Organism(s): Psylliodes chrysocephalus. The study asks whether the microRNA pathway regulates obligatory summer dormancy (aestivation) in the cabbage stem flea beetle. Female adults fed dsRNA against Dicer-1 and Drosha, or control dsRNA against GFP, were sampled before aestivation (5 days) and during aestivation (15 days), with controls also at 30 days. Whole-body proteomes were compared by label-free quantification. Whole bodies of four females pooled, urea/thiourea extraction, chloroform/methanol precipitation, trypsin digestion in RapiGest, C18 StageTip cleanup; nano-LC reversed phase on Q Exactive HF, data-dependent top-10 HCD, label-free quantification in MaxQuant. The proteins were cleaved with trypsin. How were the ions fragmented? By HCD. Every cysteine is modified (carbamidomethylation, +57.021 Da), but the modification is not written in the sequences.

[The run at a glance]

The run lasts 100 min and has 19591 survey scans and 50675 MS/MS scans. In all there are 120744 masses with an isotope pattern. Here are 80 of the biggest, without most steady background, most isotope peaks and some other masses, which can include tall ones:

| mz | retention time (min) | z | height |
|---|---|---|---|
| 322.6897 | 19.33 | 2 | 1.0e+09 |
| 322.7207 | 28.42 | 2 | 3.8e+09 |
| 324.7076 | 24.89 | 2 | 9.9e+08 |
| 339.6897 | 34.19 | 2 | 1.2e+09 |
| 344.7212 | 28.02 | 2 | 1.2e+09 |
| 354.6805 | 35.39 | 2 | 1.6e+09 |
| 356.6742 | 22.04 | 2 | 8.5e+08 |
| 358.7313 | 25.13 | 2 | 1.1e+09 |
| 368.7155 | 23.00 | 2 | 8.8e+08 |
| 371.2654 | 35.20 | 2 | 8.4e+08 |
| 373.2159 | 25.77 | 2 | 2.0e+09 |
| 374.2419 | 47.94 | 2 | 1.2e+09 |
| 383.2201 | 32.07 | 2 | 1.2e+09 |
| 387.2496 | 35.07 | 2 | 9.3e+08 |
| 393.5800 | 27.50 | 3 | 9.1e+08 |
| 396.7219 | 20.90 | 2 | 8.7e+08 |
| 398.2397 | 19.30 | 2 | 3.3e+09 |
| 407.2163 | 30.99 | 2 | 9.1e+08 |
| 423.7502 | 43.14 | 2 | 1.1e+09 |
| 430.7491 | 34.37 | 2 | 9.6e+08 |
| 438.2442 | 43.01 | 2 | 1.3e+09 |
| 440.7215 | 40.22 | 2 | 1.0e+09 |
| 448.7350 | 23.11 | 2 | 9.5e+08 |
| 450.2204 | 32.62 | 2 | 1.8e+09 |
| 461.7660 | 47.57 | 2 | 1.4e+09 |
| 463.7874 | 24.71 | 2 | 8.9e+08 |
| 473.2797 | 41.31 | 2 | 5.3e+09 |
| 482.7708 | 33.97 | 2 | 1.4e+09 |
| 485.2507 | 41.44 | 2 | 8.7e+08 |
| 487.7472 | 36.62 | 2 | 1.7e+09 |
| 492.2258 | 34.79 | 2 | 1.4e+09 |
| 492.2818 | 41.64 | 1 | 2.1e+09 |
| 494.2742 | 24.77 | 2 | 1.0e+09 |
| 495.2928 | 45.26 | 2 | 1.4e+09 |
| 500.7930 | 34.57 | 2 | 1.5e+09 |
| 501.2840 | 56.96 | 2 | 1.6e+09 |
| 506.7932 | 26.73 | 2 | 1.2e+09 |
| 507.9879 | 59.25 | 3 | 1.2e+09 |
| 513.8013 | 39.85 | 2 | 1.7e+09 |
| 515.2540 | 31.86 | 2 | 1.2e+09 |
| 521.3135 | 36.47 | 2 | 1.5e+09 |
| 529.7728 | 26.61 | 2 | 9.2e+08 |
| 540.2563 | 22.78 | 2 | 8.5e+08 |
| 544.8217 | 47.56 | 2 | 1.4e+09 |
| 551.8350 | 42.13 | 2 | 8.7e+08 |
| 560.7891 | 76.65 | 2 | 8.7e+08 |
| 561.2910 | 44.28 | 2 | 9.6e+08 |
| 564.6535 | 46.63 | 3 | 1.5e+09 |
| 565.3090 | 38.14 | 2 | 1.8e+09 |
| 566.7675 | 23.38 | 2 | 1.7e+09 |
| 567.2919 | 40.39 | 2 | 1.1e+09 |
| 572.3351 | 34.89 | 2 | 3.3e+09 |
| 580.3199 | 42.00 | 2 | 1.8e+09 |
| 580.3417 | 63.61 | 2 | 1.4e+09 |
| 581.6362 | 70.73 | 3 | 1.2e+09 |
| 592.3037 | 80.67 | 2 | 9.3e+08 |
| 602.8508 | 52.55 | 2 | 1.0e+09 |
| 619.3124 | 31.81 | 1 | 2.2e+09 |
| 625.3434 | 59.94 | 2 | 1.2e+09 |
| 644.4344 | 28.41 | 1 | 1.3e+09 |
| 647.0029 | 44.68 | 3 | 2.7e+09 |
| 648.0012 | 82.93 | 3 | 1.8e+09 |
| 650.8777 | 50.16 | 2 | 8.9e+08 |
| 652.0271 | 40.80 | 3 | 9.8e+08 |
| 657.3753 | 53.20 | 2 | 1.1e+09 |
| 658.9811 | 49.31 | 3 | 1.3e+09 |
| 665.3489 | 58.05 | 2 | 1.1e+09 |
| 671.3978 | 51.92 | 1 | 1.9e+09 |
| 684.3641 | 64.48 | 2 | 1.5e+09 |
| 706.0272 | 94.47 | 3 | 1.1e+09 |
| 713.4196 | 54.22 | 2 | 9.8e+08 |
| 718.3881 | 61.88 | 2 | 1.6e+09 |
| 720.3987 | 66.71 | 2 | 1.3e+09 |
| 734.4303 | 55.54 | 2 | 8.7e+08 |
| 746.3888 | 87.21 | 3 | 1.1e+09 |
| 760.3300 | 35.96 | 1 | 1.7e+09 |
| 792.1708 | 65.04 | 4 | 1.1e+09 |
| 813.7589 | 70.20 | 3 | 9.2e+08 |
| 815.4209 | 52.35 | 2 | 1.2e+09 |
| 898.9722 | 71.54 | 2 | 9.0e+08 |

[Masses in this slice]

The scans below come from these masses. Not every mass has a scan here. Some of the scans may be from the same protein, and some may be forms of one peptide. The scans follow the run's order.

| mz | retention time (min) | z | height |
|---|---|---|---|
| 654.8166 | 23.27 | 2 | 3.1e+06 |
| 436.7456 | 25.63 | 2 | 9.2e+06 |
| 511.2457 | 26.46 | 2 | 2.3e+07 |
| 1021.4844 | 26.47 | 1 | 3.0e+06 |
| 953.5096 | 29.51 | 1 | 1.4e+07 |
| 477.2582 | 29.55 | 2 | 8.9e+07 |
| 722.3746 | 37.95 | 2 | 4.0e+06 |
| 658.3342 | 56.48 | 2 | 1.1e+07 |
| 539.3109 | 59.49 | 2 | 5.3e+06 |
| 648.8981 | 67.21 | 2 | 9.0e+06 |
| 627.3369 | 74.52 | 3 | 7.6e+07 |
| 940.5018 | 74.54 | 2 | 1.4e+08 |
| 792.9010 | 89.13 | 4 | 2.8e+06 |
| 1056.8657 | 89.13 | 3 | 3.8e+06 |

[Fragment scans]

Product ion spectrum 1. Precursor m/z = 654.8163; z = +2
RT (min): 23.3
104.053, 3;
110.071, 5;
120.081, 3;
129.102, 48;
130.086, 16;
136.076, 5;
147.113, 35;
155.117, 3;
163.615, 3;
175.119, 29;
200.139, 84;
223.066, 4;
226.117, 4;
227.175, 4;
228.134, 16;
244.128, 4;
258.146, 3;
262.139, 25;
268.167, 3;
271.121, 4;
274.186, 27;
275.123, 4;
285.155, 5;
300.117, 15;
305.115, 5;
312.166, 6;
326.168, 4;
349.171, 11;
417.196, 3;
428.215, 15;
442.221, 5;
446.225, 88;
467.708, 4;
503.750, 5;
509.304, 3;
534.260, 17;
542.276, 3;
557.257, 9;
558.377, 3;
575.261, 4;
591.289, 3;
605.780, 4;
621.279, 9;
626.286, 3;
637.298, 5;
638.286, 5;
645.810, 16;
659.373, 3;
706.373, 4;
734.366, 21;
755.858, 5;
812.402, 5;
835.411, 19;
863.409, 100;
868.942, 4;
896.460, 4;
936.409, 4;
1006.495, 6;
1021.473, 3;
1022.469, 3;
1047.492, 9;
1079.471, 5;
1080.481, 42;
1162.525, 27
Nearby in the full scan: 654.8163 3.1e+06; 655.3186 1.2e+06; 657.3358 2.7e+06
Candidate: MREFGIEPSDK
Assignment confidence: very strong
From: Proline dehydrogenase (PSYICH_LOCUS14308, A0A9P0D8L2)
Peaks accounted for: 104.053 [imm(M)], 120.081 [imm(F)], 129.102 [y1-H2O], 130.086 [y1-NH3], 147.113 [y1], 244.128 [y2-H2O], 262.139 [y2], 271.121 [b2-NH3], 300.117 [int. PSD], 349.171 [y3], 417.196 [b3], 428.215 [y4-H2O], 446.225 [y4], 557.257 [y5-H2O], 575.261 [y5], 621.279 [b5], 645.810 [parent-H2O 2+], 706.373 [a6], 734.366 [b6], 835.411 [a7], 863.409 [b7], 1021.473 [y9], 1022.469 [y9 isotope], 1047.492 [b9], 1162.525 [b10]

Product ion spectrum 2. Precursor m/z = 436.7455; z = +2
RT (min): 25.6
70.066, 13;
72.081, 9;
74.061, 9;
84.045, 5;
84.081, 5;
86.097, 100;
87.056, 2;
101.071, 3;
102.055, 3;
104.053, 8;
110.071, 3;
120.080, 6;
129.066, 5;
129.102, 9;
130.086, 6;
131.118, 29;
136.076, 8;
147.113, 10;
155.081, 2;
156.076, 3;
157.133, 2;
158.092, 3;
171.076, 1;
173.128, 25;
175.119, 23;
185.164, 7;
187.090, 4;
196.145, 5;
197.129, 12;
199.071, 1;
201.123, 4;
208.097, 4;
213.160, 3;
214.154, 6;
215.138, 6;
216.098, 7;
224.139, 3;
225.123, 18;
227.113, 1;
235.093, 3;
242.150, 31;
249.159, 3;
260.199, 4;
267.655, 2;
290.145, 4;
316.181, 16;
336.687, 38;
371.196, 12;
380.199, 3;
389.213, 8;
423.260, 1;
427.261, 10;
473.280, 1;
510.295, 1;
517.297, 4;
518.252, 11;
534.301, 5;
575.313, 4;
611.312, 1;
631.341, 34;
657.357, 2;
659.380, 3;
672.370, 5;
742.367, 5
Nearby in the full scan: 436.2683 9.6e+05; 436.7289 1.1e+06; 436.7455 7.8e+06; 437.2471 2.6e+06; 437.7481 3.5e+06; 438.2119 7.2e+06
Candidate: LQELQNK
Assignment confidence: very weak
Also possible: IQELQNK - very weak
Mass alone cannot separate the I and L versions.
From: [histone H3]-lysine(4) N-trimethyltransferase (PSYICH_LOCUS8728, A0A9P0CXT8), if the peptide is right
Peaks accounted for, taking the likeliest candidate: 84.045 [imm(E-H2O)], 84.081 [imm(K-NH3)], 86.097 [imm(L/I)], 87.056 [imm(N)], 101.071 [imm(Q)], 102.055 [imm(E)], 129.102 [y1-H2O], 130.086 [y1-NH3], 147.113 [y1], 214.154 [a2], 224.139 [b2-H2O], 225.123 [b2-NH3], 242.150 [b2], 371.196 [b3], 380.199 [y6 2+], 389.213 [y3], 631.341 [y5], 742.367 [y6-NH3]

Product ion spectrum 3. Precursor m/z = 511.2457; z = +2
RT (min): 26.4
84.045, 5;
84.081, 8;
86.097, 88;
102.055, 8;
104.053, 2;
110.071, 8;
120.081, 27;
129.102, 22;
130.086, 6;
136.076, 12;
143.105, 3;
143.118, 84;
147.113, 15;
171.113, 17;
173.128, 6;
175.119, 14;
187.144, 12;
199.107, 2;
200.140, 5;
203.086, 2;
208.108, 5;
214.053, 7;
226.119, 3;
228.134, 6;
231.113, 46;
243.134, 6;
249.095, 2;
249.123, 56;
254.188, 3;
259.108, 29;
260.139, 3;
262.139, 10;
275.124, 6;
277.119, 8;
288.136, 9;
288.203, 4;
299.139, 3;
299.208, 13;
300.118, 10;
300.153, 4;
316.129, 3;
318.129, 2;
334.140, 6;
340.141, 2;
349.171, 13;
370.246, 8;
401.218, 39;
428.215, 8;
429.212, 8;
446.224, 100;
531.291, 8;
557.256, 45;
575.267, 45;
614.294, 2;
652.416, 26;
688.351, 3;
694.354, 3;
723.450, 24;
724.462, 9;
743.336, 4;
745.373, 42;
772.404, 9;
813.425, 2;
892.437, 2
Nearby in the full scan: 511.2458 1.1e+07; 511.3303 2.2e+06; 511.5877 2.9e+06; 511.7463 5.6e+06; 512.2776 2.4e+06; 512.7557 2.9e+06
Against scan 1, this peptide measures about 287.14 Da lighter. Recurring here: that scan's y1, y2, y3, y4 and y5. Shifted by that mass: that scan's b5 to 334.140 (b3 here).
Candidate: EFGIEPSDK
Assignment confidence: very strong
From: Proline dehydrogenase (PSYICH_LOCUS14308, A0A9P0D8L2)
Peaks accounted for: 84.045 [imm(E-H2O)], 84.081 [imm(K-NH3)], 86.097 [imm(L/I)], 102.055 [a1], 120.081 [imm(F)], 129.102 [y1-H2O], 130.086 [y1-NH3], 143.118 [int. GI-CO], 147.113 [y1], 171.113 [int. GI], 243.134 [int. IE], 249.123 [a2], 259.108 [b2-H2O], 262.139 [y2], 277.119 [b2], 288.136 [y5 2+], 300.118 [int. PSD], 300.153 [int. GIE], 316.129 [b3-H2O], 334.140 [b3], 349.171 [y3], 428.215 [y4-H2O], 429.212 [b4-H2O], 446.224 [y4], 557.256 [y5-H2O], 575.267 [y5], 688.351 [y6], 745.373 [y7], 892.437 [y8]

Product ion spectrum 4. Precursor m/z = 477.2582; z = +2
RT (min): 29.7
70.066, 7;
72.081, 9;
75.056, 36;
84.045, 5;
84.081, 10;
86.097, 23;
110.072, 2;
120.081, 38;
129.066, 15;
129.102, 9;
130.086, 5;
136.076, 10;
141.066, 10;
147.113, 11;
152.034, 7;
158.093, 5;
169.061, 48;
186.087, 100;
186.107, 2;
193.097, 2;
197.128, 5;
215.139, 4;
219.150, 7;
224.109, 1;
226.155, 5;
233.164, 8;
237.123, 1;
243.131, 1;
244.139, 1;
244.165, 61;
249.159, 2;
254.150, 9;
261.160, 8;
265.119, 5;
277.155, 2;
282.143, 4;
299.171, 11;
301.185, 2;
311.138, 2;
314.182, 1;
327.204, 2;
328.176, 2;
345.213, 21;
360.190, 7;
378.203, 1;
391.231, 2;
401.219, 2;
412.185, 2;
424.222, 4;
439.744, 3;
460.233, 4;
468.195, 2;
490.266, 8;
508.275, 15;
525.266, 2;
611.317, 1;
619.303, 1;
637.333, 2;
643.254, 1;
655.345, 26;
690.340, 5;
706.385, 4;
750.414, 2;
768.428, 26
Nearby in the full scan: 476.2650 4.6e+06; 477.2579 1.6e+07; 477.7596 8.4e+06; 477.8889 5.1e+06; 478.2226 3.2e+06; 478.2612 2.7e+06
Candidate: GQLFYTPK
Assignment confidence: very strong
From: Proline dehydrogenase (PSYICH_LOCUS14308, A0A9P0D8L2)
Peaks accounted for: 70.066 [imm(P)], 84.045 [imm(Q-NH3)], 84.081 [imm(K-NH3)], 86.097 [imm(L/I)], 120.081 [imm(F)], 129.102 [y1-H2O], 130.086 [y1-NH3], 136.076 [imm(Y)], 147.113 [y1], 158.093 [a2], 169.061 [b2-NH3], 186.087 [b2], 226.155 [y2-H2O], 233.164 [int. LF-CO], 237.123 [int. YT-CO], 244.165 [y2], 261.160 [int. LF], 265.119 [int. YT], 282.143 [b3-NH3], 299.171 [b3], 311.138 [int. FY], 327.204 [y3-H2O], 328.176 [y5 2+], 345.213 [y3], 412.185 [int. FYT], 424.222 [int. LFY], 439.744 [y7-H2O 2+], 490.266 [y4-H2O], 508.275 [y4], 637.333 [y5-H2O], 655.345 [y5], 750.414 [y6-H2O], 768.428 [y6]

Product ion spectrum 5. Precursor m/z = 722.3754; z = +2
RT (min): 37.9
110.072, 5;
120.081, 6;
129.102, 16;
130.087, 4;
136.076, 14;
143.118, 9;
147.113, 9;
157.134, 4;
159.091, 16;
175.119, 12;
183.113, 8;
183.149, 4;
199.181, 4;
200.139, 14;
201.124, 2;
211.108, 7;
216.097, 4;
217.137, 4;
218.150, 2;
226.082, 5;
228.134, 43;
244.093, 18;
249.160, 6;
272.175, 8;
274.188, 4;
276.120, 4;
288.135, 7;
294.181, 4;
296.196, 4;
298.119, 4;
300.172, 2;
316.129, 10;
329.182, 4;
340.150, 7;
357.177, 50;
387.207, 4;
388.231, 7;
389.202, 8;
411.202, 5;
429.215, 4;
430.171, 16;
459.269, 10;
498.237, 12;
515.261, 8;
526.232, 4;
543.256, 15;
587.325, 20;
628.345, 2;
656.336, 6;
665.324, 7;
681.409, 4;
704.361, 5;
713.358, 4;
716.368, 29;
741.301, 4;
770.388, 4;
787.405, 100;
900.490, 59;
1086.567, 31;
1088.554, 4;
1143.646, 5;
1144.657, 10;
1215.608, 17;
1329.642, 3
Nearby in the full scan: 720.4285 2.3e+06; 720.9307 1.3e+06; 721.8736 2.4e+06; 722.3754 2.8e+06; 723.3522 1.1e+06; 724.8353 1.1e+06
Candidate: INEWIAEQANVR at M+1
Assignment confidence: very strong
From: Constitutive coactivator of PPAR-gamma-like protein 1 homolog (PSYICH_LOCUS257, A0A9P0G7I8)
Peaks accounted for: 159.091 [imm(W)], 175.119 [y1], 200.139 [a2], 211.108 [b2-NH3], 216.097 [int. NE-CO], 226.082 [int. NE-H2O], 228.134 [b2], 244.093 [int. NE], 272.175 [int. WI-CO], 274.188 [y2], 288.135 [int. EW-CO], 298.119 [int. EW-H2O], 300.172 [int. WI], 316.129 [int. EW], 329.182 [a3], 340.150 [b3-NH3], 357.177 [b3], 388.231 [y3], 411.202 [int. EWI-H2O], 429.215 [int. EWI], 430.171 [int. NEW], 459.269 [y4], 515.261 [a4], 526.232 [b4-NH3], 543.256 [b4], 587.325 [y5], 628.345 [a5], 656.336 [b5], 665.324 [y11 2+], 713.358 [parent-NH3 2+], 716.368 [y6], 787.405 [y7], 900.490 [y8], 1086.567 [y9], 1215.608 [y10], 1329.642 [y11]

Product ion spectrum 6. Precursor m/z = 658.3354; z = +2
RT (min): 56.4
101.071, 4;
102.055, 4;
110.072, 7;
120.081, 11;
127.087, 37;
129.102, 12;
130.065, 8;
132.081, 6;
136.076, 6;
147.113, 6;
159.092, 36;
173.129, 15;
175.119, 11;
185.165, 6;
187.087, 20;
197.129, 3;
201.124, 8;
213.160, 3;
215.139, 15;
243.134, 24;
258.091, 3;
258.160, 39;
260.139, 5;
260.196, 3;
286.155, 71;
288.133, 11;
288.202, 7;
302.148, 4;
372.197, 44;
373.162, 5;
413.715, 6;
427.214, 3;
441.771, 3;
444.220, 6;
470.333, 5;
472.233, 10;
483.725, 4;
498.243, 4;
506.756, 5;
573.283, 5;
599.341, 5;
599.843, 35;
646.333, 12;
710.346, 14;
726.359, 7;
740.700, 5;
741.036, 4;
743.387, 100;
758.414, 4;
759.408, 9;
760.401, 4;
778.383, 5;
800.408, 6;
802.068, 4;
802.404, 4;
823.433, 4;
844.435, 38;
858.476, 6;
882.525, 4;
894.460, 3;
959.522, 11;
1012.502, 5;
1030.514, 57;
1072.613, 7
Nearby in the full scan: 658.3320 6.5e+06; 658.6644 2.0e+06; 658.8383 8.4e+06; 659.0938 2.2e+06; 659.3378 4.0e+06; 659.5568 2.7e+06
Candidate: VWWTPPTCLR
Assignment confidence: very strong
From: Constitutive coactivator of PPAR-gamma-like protein 1 homolog (PSYICH_LOCUS257, A0A9P0G7I8)
Peaks accounted for: 159.092 [imm(W)], 175.119 [y1], 258.160 [a2], 260.139 [int. WT-CO], 286.155 [b2], 288.133 [int. WT], 288.202 [y2], 372.197 [y6 2+], 413.715 [y7-H2O 2+], 472.233 [b3], 506.756 [y8-H2O 2+], 573.283 [b4], 646.333 [y5], 726.359 [y6-NH3], 743.387 [y6], 844.435 [y7], 1012.502 [y8-H2O], 1030.514 [y8]

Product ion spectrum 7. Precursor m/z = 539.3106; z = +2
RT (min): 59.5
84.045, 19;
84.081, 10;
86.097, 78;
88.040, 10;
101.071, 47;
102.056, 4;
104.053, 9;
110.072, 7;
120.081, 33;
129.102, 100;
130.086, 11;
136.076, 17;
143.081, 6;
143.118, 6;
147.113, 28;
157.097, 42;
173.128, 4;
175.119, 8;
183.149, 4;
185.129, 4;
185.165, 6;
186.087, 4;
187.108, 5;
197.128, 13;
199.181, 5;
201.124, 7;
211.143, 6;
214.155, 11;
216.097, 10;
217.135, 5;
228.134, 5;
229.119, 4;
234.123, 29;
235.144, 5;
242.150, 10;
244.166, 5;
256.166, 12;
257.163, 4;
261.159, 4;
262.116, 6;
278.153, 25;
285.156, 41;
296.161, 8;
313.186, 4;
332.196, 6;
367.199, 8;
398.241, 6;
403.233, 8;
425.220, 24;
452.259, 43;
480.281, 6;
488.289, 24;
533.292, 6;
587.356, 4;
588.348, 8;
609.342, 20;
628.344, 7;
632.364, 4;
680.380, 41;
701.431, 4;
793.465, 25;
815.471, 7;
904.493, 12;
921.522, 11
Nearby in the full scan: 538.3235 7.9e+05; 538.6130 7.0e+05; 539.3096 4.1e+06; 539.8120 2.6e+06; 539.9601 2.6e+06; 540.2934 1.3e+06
Candidate: GVQLAALFMK
Assignment confidence: very strong
From: Constitutive coactivator of PPAR-gamma-like protein 1 homolog (PSYICH_LOCUS257, A0A9P0G7I8)
Peaks accounted for: 84.045 [imm(Q-NH3)], 84.081 [imm(K-NH3)], 86.097 [imm(L/I)], 101.071 [imm(Q)], 104.053 [imm(M)], 120.081 [imm(F)], 129.102 [a2], 130.086 [y1-NH3], 143.081 [int. AA], 147.113 [y1], 157.097 [b2], 185.129 [int. LA], 214.155 [int. QL-CO], 228.134 [int. VQ], 242.150 [int. QL], 256.166 [int. LAA], 257.163 [a3], 261.159 [int. LF], 278.153 [y2], 285.156 [b3], 313.186 [int. QLA], 332.196 [int. ALF], 398.241 [b4], 403.233 [int. AALF], 425.220 [y3], 609.342 [y5], 680.380 [y6], 793.465 [y7], 904.493 [y8-NH3], 921.522 [y8]

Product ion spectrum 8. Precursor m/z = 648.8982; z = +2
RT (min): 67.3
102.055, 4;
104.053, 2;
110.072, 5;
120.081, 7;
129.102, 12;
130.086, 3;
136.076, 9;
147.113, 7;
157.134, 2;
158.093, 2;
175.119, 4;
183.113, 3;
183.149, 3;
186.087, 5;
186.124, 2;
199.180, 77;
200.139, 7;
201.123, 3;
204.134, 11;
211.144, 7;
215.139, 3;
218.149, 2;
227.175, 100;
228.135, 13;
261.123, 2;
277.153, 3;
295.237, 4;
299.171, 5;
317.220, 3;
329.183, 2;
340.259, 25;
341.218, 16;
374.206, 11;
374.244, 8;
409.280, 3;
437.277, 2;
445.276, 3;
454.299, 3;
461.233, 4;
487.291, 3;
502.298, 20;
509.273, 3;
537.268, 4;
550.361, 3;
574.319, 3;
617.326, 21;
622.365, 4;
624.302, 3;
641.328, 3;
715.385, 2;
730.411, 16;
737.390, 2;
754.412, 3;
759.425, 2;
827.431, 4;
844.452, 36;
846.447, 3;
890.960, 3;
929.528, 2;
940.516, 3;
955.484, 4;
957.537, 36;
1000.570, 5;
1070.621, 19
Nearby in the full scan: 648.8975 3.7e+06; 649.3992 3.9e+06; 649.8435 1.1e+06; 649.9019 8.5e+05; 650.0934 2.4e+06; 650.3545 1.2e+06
Candidate: LLILNLDGAGLGK
Assignment confidence: very strong
From: Uncharacterized protein (PSYICH_LOCUS127, A0A9P0G6F8)
Peaks accounted for: 129.102 [y1-H2O], 130.086 [y1-NH3], 147.113 [y1], 186.087 [int. GAG], 186.124 [y2-H2O], 199.180 [a2], 200.139 [int. LN-CO], 204.134 [y2], 227.175 [b2], 228.135 [int. LN], 299.171 [int. GAGL], 317.220 [y3], 340.259 [b3], 341.218 [int. ILN], 374.244 [y4], 445.276 [y5], 454.299 [int. LILN], 502.298 [y6], 550.361 [b5-NH3], 617.326 [y7], 730.411 [y8], 827.431 [y9-NH3], 844.452 [y9], 940.516 [y10-NH3], 957.537 [y10], 1070.621 [y11]

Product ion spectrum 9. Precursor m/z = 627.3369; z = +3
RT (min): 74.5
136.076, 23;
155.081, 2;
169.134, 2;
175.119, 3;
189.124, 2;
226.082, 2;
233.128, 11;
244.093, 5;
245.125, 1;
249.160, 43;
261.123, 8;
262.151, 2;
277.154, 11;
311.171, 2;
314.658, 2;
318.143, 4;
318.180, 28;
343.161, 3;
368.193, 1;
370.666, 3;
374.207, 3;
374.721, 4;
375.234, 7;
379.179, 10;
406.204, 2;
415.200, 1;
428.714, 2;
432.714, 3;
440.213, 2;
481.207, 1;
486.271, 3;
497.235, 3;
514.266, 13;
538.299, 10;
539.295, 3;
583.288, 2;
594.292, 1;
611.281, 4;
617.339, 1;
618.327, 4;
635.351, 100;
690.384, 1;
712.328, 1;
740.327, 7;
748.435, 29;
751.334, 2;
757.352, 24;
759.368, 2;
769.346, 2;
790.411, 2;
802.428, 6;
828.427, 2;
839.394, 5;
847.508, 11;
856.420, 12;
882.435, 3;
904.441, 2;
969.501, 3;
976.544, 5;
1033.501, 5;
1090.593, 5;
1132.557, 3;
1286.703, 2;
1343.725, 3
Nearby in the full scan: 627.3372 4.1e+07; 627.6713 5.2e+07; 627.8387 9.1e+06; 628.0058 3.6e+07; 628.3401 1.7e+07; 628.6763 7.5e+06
Candidate: YIPYGPVNEVLPYLSR
Assignment confidence: very strong
From: Proline dehydrogenase (PSYICH_LOCUS14308, A0A9P0D8L2)
Peaks accounted for: 136.076 [imm(Y)], 155.081 [int. GP], 175.119 [y1], 226.082 [int. NE-H2O], 233.128 [int. PY-CO], 244.093 [int. NE], 245.125 [y2-NH3], 249.160 [a2], 261.123 [int. PY], 262.151 [y2], 277.154 [b2], 311.171 [int. PVN], 318.143 [int. PYG], 318.180 [y5 2+], 343.161 [int. VNE], 368.193 [int. GPVN], 374.207 [b3], 374.721 [y6 2+], 375.234 [y3], 415.200 [int. PYGP], 440.213 [int. PVNE], 514.266 [int. PYGPV], 538.299 [y4], 594.292 [b5], 617.339 [y5-H2O], 618.327 [y5-NH3], 635.351 [y5], 748.435 [y6], 790.411 [b7], 802.428 [y14 2+], 847.508 [y7], 976.544 [y8], 1033.501 [b9], 1090.593 [y9], 1132.557 [b10], 1286.703 [y11], 1343.725 [y12]

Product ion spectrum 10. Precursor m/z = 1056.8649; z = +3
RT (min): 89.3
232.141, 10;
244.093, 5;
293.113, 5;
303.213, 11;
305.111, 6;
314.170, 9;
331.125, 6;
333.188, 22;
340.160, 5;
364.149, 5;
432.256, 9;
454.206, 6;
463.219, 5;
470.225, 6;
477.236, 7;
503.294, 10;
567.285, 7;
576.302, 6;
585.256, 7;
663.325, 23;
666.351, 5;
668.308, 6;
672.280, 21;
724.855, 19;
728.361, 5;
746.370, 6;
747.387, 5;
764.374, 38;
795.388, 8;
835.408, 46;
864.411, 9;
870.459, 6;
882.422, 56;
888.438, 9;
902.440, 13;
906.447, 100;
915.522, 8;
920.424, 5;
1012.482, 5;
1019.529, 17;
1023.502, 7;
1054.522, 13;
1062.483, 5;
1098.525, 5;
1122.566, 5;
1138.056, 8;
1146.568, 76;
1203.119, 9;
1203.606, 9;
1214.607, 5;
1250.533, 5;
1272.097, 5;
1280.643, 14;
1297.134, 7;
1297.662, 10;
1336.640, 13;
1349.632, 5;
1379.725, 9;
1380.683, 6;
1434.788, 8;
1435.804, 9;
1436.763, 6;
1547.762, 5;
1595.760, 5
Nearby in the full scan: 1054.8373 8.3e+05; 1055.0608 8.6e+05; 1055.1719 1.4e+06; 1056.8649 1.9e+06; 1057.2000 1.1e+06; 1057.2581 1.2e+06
Candidate: LAEYVSTLPSPSNMDALVSAVFESLEDKR
Assignment confidence: strong
From: Constitutive coactivator of PPAR-gamma-like protein 1 homolog (PSYICH_LOCUS257, A0A9P0G7I8)
Peaks accounted for: 303.213 [y2], 314.170 [b3], 364.149 [int. AEY], 463.219 [int. AEYV], 477.236 [b4], 576.302 [b5], 663.325 [b6], 746.370 [b7-H2O], 747.387 [y6], 764.374 [b7], 1023.502 [y8], 1054.522 [y19 2+], 1122.566 [y9], 1138.056 [y21-NH3 2+], 1146.568 [y21 2+], 1203.119 [y22 2+], 1280.643 [y11], 1297.134 [y24 2+], 1379.725 [y12]

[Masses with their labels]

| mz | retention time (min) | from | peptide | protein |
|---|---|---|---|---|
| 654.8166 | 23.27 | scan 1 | MREFGIEPSDK | Proline dehydrogenase (A0A9P0D8L2) |
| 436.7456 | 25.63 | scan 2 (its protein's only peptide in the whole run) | LQELQNK (only a guess) | [histone H3]-lysine(4) N-trimethyltransferase (A0A9P0CXT8), if the peptide is right (rests on one peptide) |
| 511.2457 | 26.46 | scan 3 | EFGIEPSDK | Proline dehydrogenase (A0A9P0D8L2) |
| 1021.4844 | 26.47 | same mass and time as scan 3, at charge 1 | EFGIEPSDK | Proline dehydrogenase (A0A9P0D8L2) |
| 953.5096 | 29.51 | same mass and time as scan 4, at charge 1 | GQLFYTPK | Proline dehydrogenase (A0A9P0D8L2) |
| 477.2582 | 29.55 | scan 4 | GQLFYTPK | Proline dehydrogenase (A0A9P0D8L2) |
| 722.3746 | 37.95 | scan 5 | INEWIAEQANVR at M+1 | Constitutive coactivator of PPAR-gamma-like protein 1 homolog (A0A9P0G7I8) |
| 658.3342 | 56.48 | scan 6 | VWWTPPTCLR | Constitutive coactivator of PPAR-gamma-like protein 1 homolog (A0A9P0G7I8) |
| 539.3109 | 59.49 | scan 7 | GVQLAALFMK | Constitutive coactivator of PPAR-gamma-like protein 1 homolog (A0A9P0G7I8) |
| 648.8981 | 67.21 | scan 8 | LLILNLDGAGLGK | Uncharacterized protein (A0A9P0G6F8) |
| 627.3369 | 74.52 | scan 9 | YIPYGPVNEVLPYLSR | Proline dehydrogenase (A0A9P0D8L2) |
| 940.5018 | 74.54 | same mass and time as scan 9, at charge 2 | YIPYGPVNEVLPYLSR | Proline dehydrogenase (A0A9P0D8L2) |
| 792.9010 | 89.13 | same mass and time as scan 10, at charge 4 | LAEYVSTLPSPSNMDALVSAVFESLEDKR | Constitutive coactivator of PPAR-gamma-like protein 1 homolog (A0A9P0G7I8) |
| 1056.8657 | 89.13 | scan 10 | LAEYVSTLPSPSNMDALVSAVFESLEDKR | Constitutive coactivator of PPAR-gamma-like protein 1 homolog (A0A9P0G7I8) |

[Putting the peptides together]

- Scans 1, 3, 4 and 9: 4 peptides of Proline dehydrogenase (PSYICH_LOCUS14308, A0A9P0D8L2). These scans cover residues 529-539, 567-582 and 612-619 of its 625 residues.
- Scans 5, 6, 7 and 10: 4 peptides of Constitutive coactivator of PPAR-gamma-like protein 1 homolog (PSYICH_LOCUS257, A0A9P0G7I8). These scans cover residues 112-123, 143-152, 283-311 and 702-711 of its 1003 residues.